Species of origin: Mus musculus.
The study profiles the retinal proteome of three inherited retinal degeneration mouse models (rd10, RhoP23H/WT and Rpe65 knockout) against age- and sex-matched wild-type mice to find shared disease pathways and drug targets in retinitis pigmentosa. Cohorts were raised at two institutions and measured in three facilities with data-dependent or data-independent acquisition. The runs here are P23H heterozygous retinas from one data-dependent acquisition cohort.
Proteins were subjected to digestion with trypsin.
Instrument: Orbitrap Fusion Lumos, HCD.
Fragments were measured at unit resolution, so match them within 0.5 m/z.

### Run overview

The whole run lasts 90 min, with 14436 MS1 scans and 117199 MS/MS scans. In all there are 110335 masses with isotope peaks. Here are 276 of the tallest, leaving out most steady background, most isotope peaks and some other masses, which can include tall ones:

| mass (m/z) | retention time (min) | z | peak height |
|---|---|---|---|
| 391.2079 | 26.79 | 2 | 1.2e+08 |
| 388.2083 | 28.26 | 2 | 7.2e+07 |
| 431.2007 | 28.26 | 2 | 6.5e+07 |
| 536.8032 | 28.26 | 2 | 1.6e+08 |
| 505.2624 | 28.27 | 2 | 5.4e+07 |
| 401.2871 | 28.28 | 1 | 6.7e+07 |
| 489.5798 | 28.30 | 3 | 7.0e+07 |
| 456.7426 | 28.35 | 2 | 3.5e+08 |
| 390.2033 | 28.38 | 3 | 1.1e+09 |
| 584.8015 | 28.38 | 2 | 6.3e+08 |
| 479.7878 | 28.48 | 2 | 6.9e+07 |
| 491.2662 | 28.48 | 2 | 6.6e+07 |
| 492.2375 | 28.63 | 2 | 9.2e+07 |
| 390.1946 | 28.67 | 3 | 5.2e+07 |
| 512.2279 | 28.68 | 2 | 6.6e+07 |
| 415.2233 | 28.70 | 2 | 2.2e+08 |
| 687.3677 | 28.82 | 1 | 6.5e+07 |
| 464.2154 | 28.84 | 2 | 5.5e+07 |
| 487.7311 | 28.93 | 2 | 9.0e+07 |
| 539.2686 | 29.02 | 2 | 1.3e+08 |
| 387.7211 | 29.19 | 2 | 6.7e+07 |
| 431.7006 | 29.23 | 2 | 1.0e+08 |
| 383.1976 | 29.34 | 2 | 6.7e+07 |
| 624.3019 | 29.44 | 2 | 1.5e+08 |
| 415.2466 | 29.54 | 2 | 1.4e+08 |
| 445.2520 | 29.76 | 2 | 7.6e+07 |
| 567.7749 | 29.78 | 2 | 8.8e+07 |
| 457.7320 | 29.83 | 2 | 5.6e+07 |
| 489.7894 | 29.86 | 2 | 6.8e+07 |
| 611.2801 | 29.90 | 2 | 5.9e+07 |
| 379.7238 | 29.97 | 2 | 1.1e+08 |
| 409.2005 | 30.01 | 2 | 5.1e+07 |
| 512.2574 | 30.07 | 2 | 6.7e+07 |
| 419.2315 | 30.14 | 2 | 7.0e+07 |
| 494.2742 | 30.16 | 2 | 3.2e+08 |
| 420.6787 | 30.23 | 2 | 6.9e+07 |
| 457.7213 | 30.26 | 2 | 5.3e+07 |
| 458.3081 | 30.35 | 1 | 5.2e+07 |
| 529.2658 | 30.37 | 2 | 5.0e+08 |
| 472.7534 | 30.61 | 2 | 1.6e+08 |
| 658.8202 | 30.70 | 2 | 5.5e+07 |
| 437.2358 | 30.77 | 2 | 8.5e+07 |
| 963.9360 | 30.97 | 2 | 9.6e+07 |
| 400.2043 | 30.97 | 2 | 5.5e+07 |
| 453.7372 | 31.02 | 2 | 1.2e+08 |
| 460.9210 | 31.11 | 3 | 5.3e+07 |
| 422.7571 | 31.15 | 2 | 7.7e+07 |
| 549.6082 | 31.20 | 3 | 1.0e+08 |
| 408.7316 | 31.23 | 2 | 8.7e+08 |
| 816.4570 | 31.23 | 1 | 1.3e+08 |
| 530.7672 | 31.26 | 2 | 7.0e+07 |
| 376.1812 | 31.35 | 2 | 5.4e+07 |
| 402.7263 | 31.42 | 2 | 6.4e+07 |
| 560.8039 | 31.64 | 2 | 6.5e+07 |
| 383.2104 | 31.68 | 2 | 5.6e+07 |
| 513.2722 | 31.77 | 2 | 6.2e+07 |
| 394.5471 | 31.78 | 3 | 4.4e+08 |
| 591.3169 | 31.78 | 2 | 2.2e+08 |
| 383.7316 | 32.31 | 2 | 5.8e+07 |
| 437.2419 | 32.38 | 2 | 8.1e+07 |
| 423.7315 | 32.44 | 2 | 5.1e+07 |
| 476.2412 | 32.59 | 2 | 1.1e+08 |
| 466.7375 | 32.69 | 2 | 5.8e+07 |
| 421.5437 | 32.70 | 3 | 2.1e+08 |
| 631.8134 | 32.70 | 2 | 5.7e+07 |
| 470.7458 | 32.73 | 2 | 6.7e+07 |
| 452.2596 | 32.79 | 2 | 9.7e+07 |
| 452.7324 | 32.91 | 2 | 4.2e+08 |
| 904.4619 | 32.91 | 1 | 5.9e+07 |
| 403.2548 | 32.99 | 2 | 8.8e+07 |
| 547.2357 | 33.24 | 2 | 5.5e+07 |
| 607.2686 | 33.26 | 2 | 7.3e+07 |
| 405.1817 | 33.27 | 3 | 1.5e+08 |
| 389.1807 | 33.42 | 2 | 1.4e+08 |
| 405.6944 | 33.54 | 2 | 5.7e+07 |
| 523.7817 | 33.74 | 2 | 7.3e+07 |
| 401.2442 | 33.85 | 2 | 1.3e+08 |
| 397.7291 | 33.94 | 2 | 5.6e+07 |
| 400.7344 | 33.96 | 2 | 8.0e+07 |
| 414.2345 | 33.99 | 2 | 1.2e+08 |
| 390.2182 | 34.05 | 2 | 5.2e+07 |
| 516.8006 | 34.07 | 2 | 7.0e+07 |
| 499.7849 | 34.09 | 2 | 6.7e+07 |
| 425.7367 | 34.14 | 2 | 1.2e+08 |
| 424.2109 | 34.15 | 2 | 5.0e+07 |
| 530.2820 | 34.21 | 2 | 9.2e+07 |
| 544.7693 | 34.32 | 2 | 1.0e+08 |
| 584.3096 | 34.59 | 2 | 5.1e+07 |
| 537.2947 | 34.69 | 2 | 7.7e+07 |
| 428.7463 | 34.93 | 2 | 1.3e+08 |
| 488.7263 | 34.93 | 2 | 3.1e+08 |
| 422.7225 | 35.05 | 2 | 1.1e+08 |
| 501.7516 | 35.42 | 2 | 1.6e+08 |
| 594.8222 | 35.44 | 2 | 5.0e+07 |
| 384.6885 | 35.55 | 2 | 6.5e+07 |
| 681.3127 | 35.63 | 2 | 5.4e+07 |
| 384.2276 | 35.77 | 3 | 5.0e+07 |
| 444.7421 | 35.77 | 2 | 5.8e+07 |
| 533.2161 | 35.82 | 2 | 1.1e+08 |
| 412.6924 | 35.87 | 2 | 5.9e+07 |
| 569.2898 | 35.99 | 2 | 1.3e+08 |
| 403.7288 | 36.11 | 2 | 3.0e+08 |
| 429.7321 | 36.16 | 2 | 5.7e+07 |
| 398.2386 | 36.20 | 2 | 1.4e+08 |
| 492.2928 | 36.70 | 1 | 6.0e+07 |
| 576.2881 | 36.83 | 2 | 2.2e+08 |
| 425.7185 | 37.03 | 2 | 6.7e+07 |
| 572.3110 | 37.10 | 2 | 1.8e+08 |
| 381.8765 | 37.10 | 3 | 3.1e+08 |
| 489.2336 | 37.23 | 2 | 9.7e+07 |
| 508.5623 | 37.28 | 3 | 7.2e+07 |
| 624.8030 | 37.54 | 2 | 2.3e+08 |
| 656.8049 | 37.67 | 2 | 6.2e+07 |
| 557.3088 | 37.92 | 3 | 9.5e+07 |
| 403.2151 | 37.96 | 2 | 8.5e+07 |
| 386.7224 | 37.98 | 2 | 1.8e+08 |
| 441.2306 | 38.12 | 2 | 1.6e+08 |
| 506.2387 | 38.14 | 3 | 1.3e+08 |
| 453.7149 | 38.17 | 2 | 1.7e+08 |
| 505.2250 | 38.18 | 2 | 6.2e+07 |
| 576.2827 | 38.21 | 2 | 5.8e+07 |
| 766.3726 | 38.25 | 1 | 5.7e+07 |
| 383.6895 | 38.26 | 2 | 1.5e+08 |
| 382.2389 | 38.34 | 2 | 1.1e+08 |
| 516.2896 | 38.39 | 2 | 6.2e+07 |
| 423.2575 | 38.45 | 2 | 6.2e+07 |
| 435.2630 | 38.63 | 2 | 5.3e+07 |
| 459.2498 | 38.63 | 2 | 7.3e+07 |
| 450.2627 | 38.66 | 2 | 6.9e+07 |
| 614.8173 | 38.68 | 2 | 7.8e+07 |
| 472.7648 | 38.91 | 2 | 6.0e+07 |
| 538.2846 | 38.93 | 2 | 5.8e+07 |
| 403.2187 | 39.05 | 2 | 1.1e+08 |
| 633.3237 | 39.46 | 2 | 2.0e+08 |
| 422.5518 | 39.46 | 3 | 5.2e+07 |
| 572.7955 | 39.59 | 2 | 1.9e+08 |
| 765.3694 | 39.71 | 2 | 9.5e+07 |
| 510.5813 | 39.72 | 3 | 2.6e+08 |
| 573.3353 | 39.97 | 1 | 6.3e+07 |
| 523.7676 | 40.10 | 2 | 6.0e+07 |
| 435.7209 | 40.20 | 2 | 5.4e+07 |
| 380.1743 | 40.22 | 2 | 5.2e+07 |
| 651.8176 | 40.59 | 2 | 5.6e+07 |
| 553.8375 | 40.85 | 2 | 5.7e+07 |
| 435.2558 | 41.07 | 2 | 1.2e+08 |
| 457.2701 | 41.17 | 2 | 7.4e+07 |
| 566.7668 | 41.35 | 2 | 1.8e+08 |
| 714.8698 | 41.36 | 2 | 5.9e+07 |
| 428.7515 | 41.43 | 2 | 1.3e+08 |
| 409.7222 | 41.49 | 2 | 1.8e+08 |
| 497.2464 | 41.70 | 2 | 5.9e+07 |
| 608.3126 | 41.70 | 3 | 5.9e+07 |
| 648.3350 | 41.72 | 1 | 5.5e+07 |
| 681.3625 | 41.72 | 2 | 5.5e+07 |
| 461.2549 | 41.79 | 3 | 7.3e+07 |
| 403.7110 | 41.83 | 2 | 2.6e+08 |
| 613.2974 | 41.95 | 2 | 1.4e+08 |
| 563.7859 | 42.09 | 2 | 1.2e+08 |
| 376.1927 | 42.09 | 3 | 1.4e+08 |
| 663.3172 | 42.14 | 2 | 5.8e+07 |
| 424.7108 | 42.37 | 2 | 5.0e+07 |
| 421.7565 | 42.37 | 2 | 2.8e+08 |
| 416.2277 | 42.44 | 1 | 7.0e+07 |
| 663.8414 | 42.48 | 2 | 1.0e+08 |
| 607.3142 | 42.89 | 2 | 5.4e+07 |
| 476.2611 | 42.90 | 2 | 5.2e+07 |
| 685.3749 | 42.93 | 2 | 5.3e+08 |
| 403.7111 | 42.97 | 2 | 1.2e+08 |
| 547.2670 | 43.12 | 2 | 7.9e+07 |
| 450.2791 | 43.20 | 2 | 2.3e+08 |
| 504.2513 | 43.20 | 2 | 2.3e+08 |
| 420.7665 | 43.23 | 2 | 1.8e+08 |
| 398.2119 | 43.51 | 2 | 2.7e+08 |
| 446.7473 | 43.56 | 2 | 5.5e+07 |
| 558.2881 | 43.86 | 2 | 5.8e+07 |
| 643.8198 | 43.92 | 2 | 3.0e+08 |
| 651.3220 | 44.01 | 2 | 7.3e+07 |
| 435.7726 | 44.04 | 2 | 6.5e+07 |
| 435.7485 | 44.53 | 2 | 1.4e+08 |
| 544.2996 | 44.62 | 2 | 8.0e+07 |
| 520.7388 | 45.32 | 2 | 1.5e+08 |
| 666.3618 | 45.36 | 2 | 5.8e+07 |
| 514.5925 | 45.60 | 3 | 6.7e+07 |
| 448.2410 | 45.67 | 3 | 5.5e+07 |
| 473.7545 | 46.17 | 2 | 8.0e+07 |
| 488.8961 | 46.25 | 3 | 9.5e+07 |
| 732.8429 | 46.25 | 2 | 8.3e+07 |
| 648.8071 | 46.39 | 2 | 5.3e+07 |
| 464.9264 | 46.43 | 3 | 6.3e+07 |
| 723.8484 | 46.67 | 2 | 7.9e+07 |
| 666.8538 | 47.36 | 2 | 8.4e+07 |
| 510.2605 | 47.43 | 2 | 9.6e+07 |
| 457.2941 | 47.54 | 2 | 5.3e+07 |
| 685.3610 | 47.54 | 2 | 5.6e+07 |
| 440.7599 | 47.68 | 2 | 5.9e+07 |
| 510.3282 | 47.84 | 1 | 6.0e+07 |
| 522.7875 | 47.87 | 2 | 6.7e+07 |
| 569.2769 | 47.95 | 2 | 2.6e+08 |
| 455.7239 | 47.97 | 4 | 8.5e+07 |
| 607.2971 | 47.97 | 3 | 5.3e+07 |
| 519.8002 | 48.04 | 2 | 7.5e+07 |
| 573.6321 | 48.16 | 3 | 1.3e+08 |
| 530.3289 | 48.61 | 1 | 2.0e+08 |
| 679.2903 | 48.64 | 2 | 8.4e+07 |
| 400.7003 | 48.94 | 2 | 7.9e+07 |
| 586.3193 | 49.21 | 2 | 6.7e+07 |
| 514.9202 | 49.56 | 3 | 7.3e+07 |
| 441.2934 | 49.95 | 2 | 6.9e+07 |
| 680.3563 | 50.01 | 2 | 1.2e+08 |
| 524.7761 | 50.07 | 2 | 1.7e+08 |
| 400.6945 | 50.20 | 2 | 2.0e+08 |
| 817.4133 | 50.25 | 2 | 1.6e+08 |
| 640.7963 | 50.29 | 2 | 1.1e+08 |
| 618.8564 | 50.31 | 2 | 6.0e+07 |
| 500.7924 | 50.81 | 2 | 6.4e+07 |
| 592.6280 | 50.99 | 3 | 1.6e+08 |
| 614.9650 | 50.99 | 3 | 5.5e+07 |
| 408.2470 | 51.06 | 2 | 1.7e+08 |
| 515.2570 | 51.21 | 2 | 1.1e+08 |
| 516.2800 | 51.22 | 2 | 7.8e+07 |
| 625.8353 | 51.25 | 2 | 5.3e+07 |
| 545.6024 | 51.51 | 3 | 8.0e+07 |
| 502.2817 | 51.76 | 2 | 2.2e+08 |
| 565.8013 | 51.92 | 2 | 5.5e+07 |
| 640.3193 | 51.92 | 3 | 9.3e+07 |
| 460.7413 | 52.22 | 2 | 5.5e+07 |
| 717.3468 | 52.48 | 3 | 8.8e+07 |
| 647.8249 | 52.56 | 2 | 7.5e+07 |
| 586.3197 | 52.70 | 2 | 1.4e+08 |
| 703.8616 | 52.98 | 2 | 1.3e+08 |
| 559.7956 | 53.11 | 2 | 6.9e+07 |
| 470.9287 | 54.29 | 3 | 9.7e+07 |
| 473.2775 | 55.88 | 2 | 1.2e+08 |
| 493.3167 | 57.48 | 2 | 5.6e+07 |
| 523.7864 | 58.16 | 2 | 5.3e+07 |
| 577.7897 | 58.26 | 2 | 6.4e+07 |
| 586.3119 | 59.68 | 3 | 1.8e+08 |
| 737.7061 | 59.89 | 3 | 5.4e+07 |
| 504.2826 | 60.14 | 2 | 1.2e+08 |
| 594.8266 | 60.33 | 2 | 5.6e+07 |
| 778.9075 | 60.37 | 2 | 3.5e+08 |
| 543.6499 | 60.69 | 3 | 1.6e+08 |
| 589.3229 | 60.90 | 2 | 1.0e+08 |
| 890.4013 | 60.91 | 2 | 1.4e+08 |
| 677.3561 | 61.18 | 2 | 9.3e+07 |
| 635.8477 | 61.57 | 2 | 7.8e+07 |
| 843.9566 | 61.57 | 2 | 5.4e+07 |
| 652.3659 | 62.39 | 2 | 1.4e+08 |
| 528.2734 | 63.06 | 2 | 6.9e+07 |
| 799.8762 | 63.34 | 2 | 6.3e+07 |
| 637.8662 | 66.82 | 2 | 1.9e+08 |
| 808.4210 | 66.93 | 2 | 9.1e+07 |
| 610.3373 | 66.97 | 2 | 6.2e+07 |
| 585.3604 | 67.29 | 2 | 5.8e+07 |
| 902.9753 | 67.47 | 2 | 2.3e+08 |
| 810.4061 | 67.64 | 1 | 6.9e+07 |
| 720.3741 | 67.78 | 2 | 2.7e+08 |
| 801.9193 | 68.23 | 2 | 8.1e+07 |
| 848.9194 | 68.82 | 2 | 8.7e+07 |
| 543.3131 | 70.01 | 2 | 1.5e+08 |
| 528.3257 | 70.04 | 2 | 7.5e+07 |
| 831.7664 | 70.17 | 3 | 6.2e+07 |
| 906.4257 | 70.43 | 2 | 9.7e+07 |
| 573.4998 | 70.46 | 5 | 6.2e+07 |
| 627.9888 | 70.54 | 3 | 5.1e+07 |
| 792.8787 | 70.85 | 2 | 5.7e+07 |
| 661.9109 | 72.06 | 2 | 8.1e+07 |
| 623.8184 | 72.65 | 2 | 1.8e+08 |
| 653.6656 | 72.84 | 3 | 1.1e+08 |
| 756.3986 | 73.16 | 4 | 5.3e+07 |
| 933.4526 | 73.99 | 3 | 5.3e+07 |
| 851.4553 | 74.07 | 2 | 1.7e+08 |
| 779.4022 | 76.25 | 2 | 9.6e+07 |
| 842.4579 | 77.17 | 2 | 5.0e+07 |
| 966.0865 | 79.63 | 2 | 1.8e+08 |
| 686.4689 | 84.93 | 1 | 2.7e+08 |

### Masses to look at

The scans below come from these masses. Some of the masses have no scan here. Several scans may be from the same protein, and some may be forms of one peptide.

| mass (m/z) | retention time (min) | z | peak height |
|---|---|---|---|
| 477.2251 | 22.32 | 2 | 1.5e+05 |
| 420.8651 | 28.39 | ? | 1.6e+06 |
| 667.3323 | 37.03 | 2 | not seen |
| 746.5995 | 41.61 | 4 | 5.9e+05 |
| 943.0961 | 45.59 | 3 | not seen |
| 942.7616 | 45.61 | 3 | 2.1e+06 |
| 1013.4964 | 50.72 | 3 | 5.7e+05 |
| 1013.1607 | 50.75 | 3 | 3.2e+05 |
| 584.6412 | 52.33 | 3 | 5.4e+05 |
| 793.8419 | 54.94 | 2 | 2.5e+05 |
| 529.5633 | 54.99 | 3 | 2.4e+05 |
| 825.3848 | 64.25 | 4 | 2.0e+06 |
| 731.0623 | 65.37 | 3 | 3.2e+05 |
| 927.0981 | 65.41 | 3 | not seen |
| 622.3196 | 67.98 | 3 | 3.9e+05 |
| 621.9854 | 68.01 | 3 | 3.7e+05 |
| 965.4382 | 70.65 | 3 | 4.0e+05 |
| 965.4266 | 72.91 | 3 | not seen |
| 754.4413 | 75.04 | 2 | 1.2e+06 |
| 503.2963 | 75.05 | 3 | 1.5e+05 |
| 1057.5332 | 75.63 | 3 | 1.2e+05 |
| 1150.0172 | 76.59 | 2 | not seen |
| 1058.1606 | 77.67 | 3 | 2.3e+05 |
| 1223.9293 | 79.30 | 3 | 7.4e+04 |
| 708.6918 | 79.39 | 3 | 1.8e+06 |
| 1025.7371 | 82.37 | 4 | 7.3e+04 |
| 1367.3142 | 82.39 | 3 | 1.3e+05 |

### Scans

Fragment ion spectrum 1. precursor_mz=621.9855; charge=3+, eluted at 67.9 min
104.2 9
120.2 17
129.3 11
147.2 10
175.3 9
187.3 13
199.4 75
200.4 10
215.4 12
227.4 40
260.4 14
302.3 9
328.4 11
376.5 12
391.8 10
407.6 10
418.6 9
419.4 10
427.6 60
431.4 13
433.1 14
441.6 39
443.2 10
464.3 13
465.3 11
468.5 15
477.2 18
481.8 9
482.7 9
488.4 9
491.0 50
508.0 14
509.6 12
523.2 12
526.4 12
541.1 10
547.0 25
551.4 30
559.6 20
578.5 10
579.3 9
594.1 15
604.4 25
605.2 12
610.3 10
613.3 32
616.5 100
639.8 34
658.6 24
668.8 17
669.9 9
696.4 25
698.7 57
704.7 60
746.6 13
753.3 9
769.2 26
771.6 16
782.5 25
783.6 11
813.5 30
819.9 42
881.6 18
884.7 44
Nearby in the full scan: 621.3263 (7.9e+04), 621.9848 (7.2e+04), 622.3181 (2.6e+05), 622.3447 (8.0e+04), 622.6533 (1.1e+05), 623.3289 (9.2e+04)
Best match: GAMLTHGNVVADFSGFLK, probability 0.99
Fragment ions:
ion	m/z
y6	698.7
b10++	491.0
y8	884.7
b9++	441.6
y5	551.4
y7	813.5
b8	782.5
b9	881.6
imm. F	120.2
y2 or b3	260.4
y4	464.3
y14++	746.6
b11++	526.4
b2 or y1-H2O	129.3
b8 M+1	783.6
b8++	391.8
y3 or y7++	407.6
y1	147.2
imm. M	104.2

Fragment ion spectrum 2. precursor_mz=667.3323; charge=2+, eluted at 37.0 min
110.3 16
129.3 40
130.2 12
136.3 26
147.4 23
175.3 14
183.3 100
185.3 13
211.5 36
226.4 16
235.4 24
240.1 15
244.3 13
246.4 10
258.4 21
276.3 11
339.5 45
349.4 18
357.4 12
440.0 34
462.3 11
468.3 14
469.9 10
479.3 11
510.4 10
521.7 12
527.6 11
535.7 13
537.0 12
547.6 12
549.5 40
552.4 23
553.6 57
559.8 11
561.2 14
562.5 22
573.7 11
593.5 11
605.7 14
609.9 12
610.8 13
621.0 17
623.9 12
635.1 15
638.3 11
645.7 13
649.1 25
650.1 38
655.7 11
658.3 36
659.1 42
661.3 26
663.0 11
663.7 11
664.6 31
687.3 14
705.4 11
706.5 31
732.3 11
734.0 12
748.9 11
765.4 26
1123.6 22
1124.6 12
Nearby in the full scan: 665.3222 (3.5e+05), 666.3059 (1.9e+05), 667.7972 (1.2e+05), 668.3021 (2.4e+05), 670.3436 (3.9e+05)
Best match: PIQETTDSISSR, probability 0.99
Fragment ions:
ion	m/z
a2	183.3
y10-H2O++	553.6
b3	339.5
y5	549.5
p-H2O++	658.3
b2	211.5
y6	664.6
y10++	562.5
y10	1123.6
y3	349.4
b4	468.3
y1	175.3
y10 M+1	1124.6

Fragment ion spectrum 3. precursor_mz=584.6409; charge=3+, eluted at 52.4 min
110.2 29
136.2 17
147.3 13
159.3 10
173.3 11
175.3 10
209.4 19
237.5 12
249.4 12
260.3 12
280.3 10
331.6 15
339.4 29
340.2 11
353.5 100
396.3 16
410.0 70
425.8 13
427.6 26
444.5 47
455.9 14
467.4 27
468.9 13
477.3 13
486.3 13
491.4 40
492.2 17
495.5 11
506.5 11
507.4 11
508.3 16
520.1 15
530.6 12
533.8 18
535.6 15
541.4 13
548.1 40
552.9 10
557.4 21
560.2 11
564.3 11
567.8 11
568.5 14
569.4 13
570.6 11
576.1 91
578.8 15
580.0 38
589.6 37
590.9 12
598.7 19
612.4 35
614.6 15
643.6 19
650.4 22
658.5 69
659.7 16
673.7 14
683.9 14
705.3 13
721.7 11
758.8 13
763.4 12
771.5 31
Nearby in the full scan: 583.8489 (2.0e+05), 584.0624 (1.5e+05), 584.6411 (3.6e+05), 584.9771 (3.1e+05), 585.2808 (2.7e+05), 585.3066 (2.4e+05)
Best match: HVDDTHLYITIPTAR, probability 0.99
Fragment ions:
ion	m/z
b6++	353.5
b7++	410.0
y6	658.5
y4	444.5
b9++	548.1
b8++	491.4
b10-H2O++	589.6
y7	771.5
y5	557.4
y11++	643.6
b10++	598.7
imm. Y	136.2
b6	705.3
y13++	758.8
y1	175.3

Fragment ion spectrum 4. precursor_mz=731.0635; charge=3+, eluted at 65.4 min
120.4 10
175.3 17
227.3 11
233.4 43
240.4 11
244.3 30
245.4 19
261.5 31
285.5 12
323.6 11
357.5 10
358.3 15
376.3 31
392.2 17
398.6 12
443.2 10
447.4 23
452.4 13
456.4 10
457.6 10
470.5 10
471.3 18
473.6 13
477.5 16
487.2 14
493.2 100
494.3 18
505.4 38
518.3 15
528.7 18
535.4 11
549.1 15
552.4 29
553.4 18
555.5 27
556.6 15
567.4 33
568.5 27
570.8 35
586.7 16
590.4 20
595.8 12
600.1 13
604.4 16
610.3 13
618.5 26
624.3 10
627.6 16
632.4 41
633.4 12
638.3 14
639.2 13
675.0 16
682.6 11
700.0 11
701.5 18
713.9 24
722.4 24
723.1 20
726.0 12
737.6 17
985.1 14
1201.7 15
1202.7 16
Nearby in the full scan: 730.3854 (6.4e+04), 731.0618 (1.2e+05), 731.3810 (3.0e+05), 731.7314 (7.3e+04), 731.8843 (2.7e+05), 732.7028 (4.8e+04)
Best match: not identified

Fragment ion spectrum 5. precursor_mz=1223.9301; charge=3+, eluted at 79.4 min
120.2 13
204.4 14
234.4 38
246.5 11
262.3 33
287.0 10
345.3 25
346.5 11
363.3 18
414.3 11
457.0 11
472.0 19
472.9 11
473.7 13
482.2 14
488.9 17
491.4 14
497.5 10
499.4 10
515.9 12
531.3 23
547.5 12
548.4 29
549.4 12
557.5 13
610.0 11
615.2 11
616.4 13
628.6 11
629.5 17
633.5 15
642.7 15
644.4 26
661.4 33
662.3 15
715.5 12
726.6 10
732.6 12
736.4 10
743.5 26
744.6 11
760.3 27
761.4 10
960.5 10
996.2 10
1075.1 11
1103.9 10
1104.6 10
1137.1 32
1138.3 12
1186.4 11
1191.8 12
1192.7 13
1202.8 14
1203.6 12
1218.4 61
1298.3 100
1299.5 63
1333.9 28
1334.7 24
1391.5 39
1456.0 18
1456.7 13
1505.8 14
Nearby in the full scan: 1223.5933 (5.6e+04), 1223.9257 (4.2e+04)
Best match: NFTQGLVEDAPDGSDASPLVHQAEVAQ[Deamidated]QEFLEVK, probability 0.35; or NFTQGLVEDAPDGSDASPLVHQAEVAQQ[Deamidated]EFLEVK, probability 0.35; or NFTQGLVEDAPDGSDASPLVHQ[Deamidated]AEVAQQEFLEVK, probability 0.05
The peaks do not settle the modification site.
Fragment ions, taking the likeliest candidate:
ion	m/z
y24++	1298.3
y26++	1391.5
a2	234.4
b2	262.3
b6	661.4
y32+++	1137.1
b5	548.4
y25++	1333.9
b7	760.3
b6-NH3 or b12++	644.4
b7-NH3	743.5
b5-NH3	531.3
b3	363.3
y27++	1456.0
b6 M+1	662.3
b4	491.4
imm. F	120.2
y10	1191.8
b5 M+1	549.4
b7-NH3 M+1	744.6
y2 or b4++	246.5
b7 M+1	761.4

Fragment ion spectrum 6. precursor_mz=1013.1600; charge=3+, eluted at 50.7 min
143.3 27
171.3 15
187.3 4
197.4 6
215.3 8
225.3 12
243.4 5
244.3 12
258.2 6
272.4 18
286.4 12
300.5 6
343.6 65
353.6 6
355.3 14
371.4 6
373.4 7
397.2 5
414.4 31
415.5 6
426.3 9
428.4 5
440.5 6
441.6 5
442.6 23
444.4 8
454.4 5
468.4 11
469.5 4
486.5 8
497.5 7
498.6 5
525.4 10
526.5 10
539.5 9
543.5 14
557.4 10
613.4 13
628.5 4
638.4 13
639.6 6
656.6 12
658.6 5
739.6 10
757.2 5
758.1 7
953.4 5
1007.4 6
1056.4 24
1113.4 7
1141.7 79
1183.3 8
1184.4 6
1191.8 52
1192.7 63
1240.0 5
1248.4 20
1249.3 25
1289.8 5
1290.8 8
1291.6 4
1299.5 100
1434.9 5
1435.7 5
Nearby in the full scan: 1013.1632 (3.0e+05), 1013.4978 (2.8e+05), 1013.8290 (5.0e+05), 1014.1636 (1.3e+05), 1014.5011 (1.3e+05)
Best match: AVDGVTLTGINQTGDQSGQNKPGSVSSYEK, probability 0.90
Fragment ions:
ion	m/z
b4	343.6
y23++	1191.8
a5	414.4
a2	143.3
y20++	1056.4
b5	442.6
b6++	272.4
b2	171.3
b6	543.5
y5	613.4
b7	656.6
b3	286.4
b6-H2O	525.4
b8-H2O	739.6
p-H2O+++	1007.4
y25-H2O++	1289.8

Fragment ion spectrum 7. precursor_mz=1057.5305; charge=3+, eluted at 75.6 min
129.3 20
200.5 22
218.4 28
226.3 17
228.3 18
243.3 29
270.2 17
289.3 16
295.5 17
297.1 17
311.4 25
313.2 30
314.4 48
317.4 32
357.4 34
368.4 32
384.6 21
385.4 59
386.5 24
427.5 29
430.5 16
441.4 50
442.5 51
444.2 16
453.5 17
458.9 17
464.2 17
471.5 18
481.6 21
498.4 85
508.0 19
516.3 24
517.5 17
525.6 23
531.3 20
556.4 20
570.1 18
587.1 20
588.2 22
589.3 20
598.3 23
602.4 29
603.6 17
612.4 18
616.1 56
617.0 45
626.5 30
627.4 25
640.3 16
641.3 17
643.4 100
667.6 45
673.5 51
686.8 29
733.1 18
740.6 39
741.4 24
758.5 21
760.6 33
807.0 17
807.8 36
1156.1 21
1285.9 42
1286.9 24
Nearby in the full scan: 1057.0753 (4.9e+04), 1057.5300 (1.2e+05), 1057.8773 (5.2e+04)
Best match: ANQAIQMAC[Carbamidomethyl]QNLVDPGSSPSQ[Deamidated]VLSAATIVAK, probability 0.85
Fragment ions:
ion	m/z
b5	498.4
b4	385.4
b11++	616.1
y7	673.5
b3	314.4
y13	1285.9
b7-NH3	740.6
y17++	807.8
y8	760.6
y3	317.4
b6	626.5
y6	602.4
y2	218.4
y13 M+1	1286.9
b7-NH3 M+1	741.4
y5	531.3
y1-H2O	129.3
y4	430.5

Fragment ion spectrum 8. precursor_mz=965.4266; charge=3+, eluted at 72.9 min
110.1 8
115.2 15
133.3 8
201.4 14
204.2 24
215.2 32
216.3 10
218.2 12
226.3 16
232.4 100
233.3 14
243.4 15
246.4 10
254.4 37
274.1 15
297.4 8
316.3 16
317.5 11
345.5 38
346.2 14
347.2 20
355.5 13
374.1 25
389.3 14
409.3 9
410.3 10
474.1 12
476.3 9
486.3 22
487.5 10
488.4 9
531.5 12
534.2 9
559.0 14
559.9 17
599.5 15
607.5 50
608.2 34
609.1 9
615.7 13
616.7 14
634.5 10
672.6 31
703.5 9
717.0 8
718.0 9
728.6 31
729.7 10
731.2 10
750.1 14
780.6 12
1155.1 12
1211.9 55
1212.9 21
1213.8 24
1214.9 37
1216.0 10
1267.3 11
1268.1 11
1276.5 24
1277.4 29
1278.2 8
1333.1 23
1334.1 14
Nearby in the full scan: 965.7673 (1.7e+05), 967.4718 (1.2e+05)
Best match: AC[Carbamidomethyl]IEN[Deamidated]GTSC[Carbamidomethyl]IDIC[Carbamidomethyl]GEPQFLELMHAK, probability 0.75; or AC[Carbamidomethyl]IENGTSC[Carbamidomethyl]IDIC[Carbamidomethyl]GEPQFLELMHAK as its M+1 isotope, probability 0.05; or AC[Carbamidomethyl]IENGTSC[Carbamidomethyl]IDIC[Carbamidomethyl]GEPQ[Deamidated]FLELMHAK, probability 0.05
Fragment ions, taking the likeliest candidate:
ion	m/z
b2	232.4
y10++	607.5
b3	345.5
y6	728.6
a2	204.2
y10	1213.8
y4	486.3
y5	599.5
y2-NH3	201.4
y3	355.5
y13++	780.6
y2	218.2
y4 M+1	487.5
y6 M+1	729.7
y18+++	717.0

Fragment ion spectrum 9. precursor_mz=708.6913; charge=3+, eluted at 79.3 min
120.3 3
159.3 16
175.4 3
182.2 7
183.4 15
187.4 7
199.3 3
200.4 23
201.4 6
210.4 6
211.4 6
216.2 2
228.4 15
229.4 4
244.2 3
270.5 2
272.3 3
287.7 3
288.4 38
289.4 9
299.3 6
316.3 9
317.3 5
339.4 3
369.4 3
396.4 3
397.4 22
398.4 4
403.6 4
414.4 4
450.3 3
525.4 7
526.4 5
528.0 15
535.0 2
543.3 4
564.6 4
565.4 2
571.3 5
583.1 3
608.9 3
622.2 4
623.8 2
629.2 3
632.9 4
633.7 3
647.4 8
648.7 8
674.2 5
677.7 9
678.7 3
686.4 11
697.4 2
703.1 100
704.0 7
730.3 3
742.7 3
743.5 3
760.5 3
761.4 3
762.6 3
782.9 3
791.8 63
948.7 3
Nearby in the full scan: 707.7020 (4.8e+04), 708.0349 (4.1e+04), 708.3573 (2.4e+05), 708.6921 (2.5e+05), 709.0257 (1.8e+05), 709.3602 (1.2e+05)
Best match: QVWEPLQDTEHLIMDLR as its M+1 isotope, probability 0.45; or QVWEPLQ[Deamidated]DTEHLIMDLR, probability 0.30
The extra dalton could be deamidation or an isotope peak.
Fragment ions, taking the likeliest candidate:
ion	m/z
y2	288.4
a2	200.4
b3-NH3	397.4
imm. W	159.3
b2	228.4
y13+++	528.0
y5	647.4
b4-H2O	525.4
b3	414.4
y9++	564.6
b4	543.3
b3-NH3 M+1	398.4
y15++	948.7
y1	175.4
y6	760.5
b3-H2O	396.4

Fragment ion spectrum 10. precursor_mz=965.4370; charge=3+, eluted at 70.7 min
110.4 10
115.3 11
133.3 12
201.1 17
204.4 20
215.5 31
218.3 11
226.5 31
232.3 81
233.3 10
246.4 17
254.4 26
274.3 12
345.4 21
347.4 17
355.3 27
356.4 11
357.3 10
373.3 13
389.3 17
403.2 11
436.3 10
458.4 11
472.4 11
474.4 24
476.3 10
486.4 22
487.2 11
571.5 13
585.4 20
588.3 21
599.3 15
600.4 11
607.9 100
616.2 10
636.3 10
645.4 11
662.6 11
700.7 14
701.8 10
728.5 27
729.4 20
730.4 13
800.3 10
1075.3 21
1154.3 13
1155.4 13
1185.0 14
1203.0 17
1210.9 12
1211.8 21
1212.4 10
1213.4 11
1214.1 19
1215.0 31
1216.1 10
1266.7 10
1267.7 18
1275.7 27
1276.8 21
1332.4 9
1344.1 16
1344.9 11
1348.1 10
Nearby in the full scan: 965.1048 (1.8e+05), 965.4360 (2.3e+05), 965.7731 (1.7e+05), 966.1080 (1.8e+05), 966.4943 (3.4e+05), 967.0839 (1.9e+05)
Best match: AC[Carbamidomethyl]IENGTSC[Carbamidomethyl]IDIC[Carbamidomethyl]GEPQ[Deamidated]FLELMHAK, probability 0.80
Fragment ions:
ion	m/z
y10++	607.9
b2	232.3
y10	1215.0
y3	355.3
y6	728.5
y22++	1275.7
b4	474.4
y4	486.4
b3	345.4
y18++ or b19-H2O++	1075.3
b5	588.3
a2	204.4
y11	1344.1
y5	599.3
b5-NH3	571.5
y20++	1154.3
y11 M+1	1344.9
b6	645.4
y2	218.3
y10 M+1	1216.1
y23++	1332.4

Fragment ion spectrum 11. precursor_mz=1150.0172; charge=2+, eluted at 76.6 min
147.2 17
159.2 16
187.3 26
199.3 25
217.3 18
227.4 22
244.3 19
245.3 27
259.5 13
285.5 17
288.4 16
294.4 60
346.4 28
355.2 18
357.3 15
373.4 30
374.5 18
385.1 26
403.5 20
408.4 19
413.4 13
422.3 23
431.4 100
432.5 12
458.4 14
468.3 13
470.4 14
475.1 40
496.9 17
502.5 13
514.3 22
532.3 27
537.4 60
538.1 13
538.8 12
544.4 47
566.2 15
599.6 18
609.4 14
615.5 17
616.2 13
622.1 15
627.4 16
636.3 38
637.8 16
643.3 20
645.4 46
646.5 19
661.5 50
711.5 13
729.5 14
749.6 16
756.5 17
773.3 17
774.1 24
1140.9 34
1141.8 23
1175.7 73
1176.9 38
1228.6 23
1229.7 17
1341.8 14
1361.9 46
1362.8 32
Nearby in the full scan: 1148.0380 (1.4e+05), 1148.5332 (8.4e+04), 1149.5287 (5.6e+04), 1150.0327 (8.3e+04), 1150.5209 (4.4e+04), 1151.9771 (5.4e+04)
Best match: GETDEEYLWC[Carbamidomethyl]IEQTLHFK as its M+1 isotope, probability 0.85
Fragment ions:
ion	m/z
y3	431.4
y9	1175.7
y2	294.4
b6	661.5
y4	544.4
y5	645.4
y10	1361.9
p-H2O++	1140.9
y10 M+1	1362.8
b5	532.3
b2	187.3
b4-H2O	385.1
b5-H2O	514.3
b6-H2O	643.3
b4	403.5
y5 M+1	646.5
y6-NH3	756.5
y6	773.3
y1	147.2
b3	288.4
y3-H2O	413.4
y3 M+1	432.5

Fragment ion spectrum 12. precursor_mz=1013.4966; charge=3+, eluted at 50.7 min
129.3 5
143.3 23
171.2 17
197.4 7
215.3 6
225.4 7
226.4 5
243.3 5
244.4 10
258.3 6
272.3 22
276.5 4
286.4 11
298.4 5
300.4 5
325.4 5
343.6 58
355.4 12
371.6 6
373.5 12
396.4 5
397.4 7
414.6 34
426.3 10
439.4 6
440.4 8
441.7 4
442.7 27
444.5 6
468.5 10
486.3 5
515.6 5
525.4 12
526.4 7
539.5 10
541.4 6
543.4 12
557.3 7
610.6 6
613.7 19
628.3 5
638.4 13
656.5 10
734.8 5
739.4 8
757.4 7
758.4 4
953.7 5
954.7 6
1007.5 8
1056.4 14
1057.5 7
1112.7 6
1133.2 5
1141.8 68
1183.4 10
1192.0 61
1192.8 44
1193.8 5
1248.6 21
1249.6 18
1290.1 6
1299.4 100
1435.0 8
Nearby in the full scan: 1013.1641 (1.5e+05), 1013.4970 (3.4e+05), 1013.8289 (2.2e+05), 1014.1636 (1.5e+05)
Best match: AVDGVTLTGINQTGDQSGQN[Deamidated]KPGSVSSYEK, probability 0.40; or AVDGVTLTGINQTGDQSGQ[Deamidated]NKPGSVSSYEK, probability 0.20; or AVDGVTLTGIN[Deamidated]QTGDQSGQNKPGSVSSYEK, probability 0.15; or AVDGVTLTGINQTGDQ[Deamidated]SGQNKPGSVSSYEK, probability 0.10
The peaks do not settle the modification site.
Fragment ions, taking the likeliest candidate:
ion	m/z
y25++	1299.4
y22++	1141.8
y23++	1192.0
b4	343.6
a2	143.3
b6++	272.3
b26-H2O++ or y24++	1248.6
y5	613.7
b2	171.2
y20++	1056.4
b7-H2O	638.4
b6	543.4
b6-H2O	525.4
b3	286.4
b7	656.5
y23-H2O++	1183.4
y28++	1435.0
b8	757.4
y3	439.4
y10++	541.4
y1-H2O	129.3
b4-H2O	325.4
y9	953.7
a6	515.6
b8 M+1	758.4
y2	276.5

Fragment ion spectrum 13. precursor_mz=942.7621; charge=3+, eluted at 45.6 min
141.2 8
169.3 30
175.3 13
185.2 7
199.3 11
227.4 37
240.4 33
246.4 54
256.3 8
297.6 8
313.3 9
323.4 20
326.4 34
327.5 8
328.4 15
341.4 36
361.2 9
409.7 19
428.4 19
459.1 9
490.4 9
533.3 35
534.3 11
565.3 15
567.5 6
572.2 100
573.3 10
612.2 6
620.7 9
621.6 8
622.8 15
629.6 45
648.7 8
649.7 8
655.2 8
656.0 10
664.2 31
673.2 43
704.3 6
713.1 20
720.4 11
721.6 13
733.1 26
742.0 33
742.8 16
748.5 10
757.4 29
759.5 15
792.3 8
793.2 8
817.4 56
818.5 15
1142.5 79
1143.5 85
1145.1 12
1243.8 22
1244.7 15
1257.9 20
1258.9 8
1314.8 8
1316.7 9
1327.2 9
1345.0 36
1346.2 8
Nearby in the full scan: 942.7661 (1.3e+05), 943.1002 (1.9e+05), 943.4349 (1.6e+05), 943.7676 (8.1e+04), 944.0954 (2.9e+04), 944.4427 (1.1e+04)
Best match: DSSSRPETGPNESPAATPEVPTEEDAR, probability 0.99
Fragment ions:
ion	m/z
y10++	572.2
y10	1142.5
y7	817.4
y2	246.4
b12++	629.6
b13++	673.2
b5	533.3
y14++	742.0
b13-H2O++	664.2
y14-H2O++	733.1
y11	1243.8
b12	1257.9
y7 M+1	818.5
y11 M+1	1244.7
y11++	622.8
b7	759.5
b14++	721.6
y1	175.3
y6	720.4
b5 M+1	534.3
y3	361.2
y8++	459.1
y4	490.4
b12 M+1	1258.9
y12	1314.8
b16++	792.3
b2-H2O	185.2

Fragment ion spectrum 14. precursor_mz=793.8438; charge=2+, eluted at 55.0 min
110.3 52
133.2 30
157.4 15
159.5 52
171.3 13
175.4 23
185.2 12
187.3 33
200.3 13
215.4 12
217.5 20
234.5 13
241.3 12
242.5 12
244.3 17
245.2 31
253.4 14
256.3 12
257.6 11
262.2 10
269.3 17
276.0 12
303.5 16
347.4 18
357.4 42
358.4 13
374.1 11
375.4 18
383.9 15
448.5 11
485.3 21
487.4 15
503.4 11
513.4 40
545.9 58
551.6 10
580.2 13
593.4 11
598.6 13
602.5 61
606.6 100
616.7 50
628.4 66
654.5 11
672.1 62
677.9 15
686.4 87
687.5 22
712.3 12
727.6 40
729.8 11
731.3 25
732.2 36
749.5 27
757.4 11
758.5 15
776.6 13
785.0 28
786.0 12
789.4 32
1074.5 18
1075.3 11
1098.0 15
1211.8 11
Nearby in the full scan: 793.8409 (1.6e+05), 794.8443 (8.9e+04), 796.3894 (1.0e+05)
Best match: DEMHDVEDELAQR, probability 0.99
Fragment ions:
ion	m/z
y10++	606.6
b5	628.4
y11++	672.1
imm. H	110.3
y5	616.7
b6 or y12-H2O++	727.6
b4	513.4
b2	245.2
p-H2O++	785.0
y1	175.4
a4	485.3
y9	1074.5
y2	303.5
y1-H2O	157.4
y4	487.4
y5-H2O or b10-H2O++	598.6
y9 M+1	1075.3
y10	1211.8

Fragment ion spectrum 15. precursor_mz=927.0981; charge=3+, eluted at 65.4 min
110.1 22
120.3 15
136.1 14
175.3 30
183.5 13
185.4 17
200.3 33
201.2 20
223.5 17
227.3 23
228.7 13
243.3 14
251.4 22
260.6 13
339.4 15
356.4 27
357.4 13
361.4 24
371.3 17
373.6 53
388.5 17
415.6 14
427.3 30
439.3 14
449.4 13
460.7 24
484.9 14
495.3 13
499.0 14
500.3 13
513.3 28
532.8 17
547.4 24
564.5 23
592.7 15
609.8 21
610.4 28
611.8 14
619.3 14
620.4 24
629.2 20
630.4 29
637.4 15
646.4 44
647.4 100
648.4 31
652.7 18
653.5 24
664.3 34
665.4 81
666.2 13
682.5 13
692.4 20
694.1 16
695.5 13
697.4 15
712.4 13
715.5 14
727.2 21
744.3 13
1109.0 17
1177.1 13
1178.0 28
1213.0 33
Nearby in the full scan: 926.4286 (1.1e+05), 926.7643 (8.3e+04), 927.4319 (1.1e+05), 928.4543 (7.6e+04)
Best match: NLQAHYEDFLQDSHDSALFSVADR as its M+1 isotope, probability 0.85
Fragment ions:
ion	m/z
a2	200.3
y1	175.3
b4	427.3
b3	356.4
y5	547.4
y3	361.4
b5	564.5
imm. H	110.1
y11++	609.8
imm. F	120.3
imm. Y	136.1

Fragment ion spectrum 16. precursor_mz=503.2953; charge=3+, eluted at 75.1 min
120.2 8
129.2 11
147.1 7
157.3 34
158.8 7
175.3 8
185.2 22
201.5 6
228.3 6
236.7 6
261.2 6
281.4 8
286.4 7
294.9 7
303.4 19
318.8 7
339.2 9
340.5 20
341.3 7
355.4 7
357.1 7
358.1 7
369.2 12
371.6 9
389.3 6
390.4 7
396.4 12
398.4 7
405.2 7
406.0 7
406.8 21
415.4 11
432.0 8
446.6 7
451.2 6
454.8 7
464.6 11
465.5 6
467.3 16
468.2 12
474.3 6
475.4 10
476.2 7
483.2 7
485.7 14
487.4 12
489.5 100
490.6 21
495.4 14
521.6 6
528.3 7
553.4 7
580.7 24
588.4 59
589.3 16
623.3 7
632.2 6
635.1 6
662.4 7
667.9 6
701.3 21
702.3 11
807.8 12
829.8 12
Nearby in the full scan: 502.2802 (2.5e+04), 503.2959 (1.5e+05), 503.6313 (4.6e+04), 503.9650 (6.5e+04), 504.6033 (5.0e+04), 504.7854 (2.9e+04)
Best match: AIGPQLVQLVWQR, probability 0.99
Fragment ions:
ion	m/z
y3	489.5
y4	588.4
a2	157.3
b2	185.2
y3 M+1	490.6
b7++	340.5
y2	303.4
y4 M+1	589.3
b5	467.3
b8	807.8
y6	829.8
y6++	415.4
y1	175.3
y8++	521.6

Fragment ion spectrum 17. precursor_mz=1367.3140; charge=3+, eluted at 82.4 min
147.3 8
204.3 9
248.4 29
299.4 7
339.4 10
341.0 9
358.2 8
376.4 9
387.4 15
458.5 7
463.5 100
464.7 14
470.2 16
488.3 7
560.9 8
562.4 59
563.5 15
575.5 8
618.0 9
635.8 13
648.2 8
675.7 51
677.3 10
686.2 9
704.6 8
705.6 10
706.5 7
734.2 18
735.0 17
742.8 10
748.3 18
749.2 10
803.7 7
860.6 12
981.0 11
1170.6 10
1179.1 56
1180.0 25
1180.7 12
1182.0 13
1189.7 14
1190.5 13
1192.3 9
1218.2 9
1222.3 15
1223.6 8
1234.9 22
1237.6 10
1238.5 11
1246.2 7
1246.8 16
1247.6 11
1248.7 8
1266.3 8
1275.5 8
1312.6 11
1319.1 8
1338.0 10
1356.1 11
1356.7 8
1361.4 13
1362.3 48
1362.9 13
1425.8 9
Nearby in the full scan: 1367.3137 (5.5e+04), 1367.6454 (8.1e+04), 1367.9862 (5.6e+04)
Best match: QPLQFHVFDAEDGATSPSSDTFLGSTEC[Carbamidomethyl]TLGQIVSQTK as its M+1 isotope, probability 0.85
Fragment ions:
ion	m/z
y4	463.5
y5	562.4
y6	675.7
y2	248.4
y11	1234.9
y23++	1222.3
y5 M+1	563.5
y4 M+1	464.7
b22++	1189.7
p-H2O+++	1361.4
b22-H2O++	1180.7
y8	860.6
b3	339.4
y11++	618.0
y3	376.4
y1	147.3
y7	803.7
b23++	1246.2

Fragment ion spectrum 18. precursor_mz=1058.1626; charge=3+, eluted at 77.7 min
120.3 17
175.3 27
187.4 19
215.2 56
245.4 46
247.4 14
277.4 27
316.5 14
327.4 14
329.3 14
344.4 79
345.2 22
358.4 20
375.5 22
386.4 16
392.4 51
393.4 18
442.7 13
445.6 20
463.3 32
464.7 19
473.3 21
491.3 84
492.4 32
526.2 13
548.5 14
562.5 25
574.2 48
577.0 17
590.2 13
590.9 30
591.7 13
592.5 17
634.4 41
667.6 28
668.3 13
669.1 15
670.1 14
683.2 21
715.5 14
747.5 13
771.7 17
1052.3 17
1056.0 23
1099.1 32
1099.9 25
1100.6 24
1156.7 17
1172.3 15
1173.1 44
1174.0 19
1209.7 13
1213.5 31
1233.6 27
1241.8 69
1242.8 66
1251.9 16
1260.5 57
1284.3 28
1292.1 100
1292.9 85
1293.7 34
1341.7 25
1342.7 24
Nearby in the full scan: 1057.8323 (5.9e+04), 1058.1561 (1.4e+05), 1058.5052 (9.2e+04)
Best match: VDEFVTGNLSFDQINQ[Deamidated]AFDLM[Oxidation]HSGDSIR, probability 0.30; or VDEFVTGNLSFDQIN[Deamidated]QAFDLM[Oxidation]HSGDSIR, probability 0.25; or VDEFVTGN[Deamidated]LSFDQINQAFDLM[Oxidation]HSGDSIR, probability 0.15; or VDEFVTGNLSFDQ[Deamidated]INQAFDLM[Oxidation]HSGDSIR, probability 0.15
The peaks do not settle the modification site.
Fragment ions, taking the likeliest candidate:
ion	m/z
y23++	1292.1
b4	491.3
b3	344.4
y22++	1241.8
b2	215.2
y6	634.4
y11	1293.7
b4 M+1	492.4
y21++	1213.5
y1	175.3
y24++	1341.7
y18++	1056.0
y12++	683.2
b4-H2O or y4-NH3	473.3
y3-NH3	358.4
imm. F	120.3
p-H2O+++	1052.3
y7++	386.4
y13++	747.5
b11	1209.7

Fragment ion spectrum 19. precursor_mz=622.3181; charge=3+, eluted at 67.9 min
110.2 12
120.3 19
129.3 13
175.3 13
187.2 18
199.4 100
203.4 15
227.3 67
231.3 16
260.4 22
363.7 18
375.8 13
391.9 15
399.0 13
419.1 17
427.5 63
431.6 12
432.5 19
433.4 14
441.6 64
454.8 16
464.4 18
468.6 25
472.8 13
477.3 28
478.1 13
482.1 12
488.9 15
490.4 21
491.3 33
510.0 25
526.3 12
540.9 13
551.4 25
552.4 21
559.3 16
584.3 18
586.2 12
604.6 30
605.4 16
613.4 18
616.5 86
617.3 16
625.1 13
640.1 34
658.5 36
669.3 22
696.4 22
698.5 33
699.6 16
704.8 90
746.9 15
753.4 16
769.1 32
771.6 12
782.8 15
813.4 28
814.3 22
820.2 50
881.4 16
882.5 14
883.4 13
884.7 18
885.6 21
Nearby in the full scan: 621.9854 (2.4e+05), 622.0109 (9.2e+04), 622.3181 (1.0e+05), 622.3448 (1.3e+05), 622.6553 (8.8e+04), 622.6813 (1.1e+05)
Best match: GAMLTHGN[Deamidated]VVADFSGFLK, probability 0.45; or GAMLTHGNVVADFSGFLK as its M+1 isotope, probability 0.30
The extra dalton could be deamidation or an isotope peak.
Fragment ions, taking the likeliest candidate:
ion	m/z
p-H2O+++	616.5
b9++	441.6
b10++	491.3
y6	698.5
y7	813.4
y5	551.4
y13++	696.4
y2	260.4
imm. F	120.3
y4	464.4
y8	884.7
y6 M+1	699.6
y14++	746.9
b2 or y1-H2O	129.3
imm. H	110.2

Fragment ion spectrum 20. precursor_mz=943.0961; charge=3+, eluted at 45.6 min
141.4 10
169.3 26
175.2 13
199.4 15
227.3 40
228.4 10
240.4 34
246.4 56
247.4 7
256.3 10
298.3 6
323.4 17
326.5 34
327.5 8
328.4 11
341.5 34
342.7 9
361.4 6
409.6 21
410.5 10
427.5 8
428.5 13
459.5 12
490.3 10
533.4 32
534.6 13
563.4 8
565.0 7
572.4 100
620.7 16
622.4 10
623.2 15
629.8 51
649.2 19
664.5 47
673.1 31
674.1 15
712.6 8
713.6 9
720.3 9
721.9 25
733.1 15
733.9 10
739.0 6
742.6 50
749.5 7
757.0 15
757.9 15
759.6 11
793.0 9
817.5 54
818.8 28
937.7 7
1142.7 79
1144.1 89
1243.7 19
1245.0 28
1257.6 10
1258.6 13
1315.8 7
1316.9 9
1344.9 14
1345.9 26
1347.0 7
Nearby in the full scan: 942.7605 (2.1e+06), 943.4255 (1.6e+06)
Best match: DSSSRPETGPNESPAATPEVPTEEDAR as its M+1 isotope, probability 0.65; or DSSSRPETGPN[Deamidated]ESPAATPEVPTEEDAR, probability 0.15
The extra dalton could be deamidation or an isotope peak.
Fragment ions, taking the likeliest candidate:
ion	m/z
y10	1142.7
y2	246.4
y7	817.5
b5	533.4
b13++	673.1
y7++	409.6
y11	1243.7
y14-H2O++	733.1
b15++	757.0
b13	1344.9
b5 M+1	534.6
y1	175.2
b9++	459.5
b7	759.6
y4	490.3
y11++	622.4
b12	1257.6
y6	720.3
b14-H2O++	712.6
b11++	565.0
y3	361.4

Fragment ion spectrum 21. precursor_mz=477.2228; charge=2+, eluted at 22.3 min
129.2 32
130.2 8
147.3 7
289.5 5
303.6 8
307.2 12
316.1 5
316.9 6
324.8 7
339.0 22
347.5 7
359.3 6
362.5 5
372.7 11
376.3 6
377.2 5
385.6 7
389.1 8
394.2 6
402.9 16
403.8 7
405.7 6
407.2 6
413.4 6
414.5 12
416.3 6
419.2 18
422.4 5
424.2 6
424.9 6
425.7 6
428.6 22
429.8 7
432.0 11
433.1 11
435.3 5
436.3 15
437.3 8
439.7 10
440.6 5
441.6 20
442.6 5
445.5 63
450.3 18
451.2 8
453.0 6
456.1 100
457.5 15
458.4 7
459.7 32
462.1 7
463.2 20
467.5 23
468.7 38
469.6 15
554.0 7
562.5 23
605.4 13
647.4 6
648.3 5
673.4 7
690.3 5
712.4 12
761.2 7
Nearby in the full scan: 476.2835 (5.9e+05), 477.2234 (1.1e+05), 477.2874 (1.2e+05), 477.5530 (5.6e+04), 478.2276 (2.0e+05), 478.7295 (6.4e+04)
Best match: KLM[Oxidation]EEC[Carbamidomethyl]K, probability 0.90
Fragment ions:
ion	m/z
y1-H2O	129.2
y3-NH3	419.2
y3	436.3
y2	307.2
y5	712.4
y1	147.3
b5	647.4

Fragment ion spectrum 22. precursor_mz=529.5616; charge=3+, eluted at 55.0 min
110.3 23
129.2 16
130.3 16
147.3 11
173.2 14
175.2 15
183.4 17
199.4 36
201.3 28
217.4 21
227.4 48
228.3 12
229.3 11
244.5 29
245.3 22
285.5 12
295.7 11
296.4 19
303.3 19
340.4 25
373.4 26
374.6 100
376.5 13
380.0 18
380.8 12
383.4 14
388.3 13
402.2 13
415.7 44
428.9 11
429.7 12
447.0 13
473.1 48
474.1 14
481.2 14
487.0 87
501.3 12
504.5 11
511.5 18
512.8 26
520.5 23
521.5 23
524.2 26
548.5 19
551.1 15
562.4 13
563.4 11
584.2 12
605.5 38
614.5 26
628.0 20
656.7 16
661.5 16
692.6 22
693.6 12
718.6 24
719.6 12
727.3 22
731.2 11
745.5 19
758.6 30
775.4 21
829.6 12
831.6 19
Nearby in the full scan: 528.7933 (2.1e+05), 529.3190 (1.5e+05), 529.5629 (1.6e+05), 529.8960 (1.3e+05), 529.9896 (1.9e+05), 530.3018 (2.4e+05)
Same neutral mass as scan 14, in a different charge state and at about the same time. The peaks in common include scan 14's b5, y1, y2 and y4.
Best match: DEMHDVEDELAQR, probability 0.99
Fragment ions:
ion	m/z
y4	487.0
b6 or y12-H2O++	727.3
b5	628.0
y2	303.3
y1	175.2
y6	731.2
b7++	428.9

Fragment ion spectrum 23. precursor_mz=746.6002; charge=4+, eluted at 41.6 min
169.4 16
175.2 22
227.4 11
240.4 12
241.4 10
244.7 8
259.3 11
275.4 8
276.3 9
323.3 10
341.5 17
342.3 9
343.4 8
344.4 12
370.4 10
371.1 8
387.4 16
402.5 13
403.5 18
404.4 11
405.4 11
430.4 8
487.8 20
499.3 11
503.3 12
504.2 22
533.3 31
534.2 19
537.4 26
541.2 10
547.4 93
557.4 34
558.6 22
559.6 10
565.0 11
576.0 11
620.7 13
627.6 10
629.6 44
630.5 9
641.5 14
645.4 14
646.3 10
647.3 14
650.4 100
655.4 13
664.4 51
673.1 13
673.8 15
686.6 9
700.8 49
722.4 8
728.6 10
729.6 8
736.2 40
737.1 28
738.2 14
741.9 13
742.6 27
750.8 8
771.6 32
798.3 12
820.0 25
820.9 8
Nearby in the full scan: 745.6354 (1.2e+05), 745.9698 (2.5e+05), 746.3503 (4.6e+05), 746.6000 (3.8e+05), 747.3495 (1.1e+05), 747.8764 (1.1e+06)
Best match: DSSSRPETGPNESPAATPEVPTEEDAR[Deamidated]R, probability 0.45; or DSSSRPETGPNESPAATPEVPTEEDARR as its M+1 isotope, probability 0.05
The extra dalton could be deamidation or an isotope peak.
Fragment ions, taking the likeliest candidate:
ion	m/z
y11++	650.4
y15+++	547.4
y12++	700.8
b12++	629.6
b5	533.3
y1	175.2
y5	647.3
b13++	673.1
b11++	565.0

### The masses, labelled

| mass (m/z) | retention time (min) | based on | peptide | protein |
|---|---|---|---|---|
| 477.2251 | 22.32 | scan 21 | KLM[Oxidation]EEC[Carbamidomethyl]K | Vapa |
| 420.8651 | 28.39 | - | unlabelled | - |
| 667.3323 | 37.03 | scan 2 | PIQETTDSISSR | Macf1 |
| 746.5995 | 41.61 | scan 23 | DSSSRPETGPNESPAATPEVPTEEDAR[Deamidated]R (only a guess) | Rbp3, if the peptide is right |
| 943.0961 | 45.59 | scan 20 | DSSSRPETGPNESPAATPEVPTEEDAR as its M+1 isotope (uncertain) | Rbp3, if the peptide is right |
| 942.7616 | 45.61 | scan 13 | DSSSRPETGPNESPAATPEVPTEEDAR | Rbp3 |
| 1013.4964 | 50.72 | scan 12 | AVDGVTLTGINQTGDQSGQN[Deamidated]KPGSVSSYEK (site uncertain) | a variant or close relative of Pacsin2 |
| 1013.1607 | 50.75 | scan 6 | AVDGVTLTGINQTGDQSGQNKPGSVSSYEK | a variant or close relative of Pacsin2 |
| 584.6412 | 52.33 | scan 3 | HVDDTHLYITIPTAR | Rbp3 |
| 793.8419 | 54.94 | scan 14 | DEMHDVEDELAQR | Add3 |
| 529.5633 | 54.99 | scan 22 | DEMHDVEDELAQR | Add3 |
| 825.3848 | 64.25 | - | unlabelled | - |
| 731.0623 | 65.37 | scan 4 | unlabelled | - |
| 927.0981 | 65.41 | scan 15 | NLQAHYEDFLQDSHDSALFSVADR as its M+1 isotope | Macf1 |
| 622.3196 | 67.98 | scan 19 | GAMLTHGN[Deamidated]VVADFSGFLK (only a guess) | Acsl6, if the peptide is right |
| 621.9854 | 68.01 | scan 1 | GAMLTHGNVVADFSGFLK | Acsl6 |
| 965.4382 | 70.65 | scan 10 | AC[Carbamidomethyl]IENGTSC[Carbamidomethyl]IDIC[Carbamidomethyl]GEPQ[Deamidated]FLELMHAK (uncertain) | Sccpdh, if the peptide is right |
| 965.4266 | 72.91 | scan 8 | AC[Carbamidomethyl]IEN[Deamidated]GTSC[Carbamidomethyl]IDIC[Carbamidomethyl]GEPQFLELMHAK (modification uncertain) | Sccpdh |
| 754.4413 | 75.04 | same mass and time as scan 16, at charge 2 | AIGPQLVQLVWQR | Rbp3 |
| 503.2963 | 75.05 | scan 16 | AIGPQLVQLVWQR | Rbp3 |
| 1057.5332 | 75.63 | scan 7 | ANQAIQMAC[Carbamidomethyl]QNLVDPGSSPSQ[Deamidated]VLSAATIVAK | Tln2 |
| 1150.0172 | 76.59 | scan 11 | GETDEEYLWC[Carbamidomethyl]IEQTLHFK as its M+1 isotope | Ahcy |
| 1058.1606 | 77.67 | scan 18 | VDEFVTGNLSFDQINQ[Deamidated]AFDLM[Oxidation]HSGDSIR (site uncertain) | Adh5 |
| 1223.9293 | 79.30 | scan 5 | NFTQGLVEDAPDGSDASPLVHQAEVAQ[Deamidated]QEFLEVK (only a guess) | Macf1, if the peptide is right |
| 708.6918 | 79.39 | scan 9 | QVWEPLQDTEHLIMDLR as its M+1 isotope (only a guess) | Rbp3, if the peptide is right |
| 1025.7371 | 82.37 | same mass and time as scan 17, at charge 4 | QPLQFHVFDAEDGATSPSSDTFLGSTEC[Carbamidomethyl]TLGQIVSQTK as its M+1 isotope | Cpne6 |
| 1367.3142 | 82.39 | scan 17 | QPLQFHVFDAEDGATSPSSDTFLGSTEC[Carbamidomethyl]TLGQIVSQTK as its M+1 isotope | Cpne6 |

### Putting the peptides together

- Scans 2 and 15: 2 peptides of Microtubule-actin cross-linking factor 1, isoforms 1/2/3/4 (Macf1, Q9QXZ0). These scans cover residues 992-1015 and 4043-4054 of its 7354 residues. Scan 5 may belong here too.
- Scans 3, 13 and 16: 3 peptides of Retinol-binding protein 3 (Rbp3, P49194). These scans cover residues 394-420, 757-769 and 1180-1194 of its 1234 residues. Scans 9, 20 and 23 may belong here too.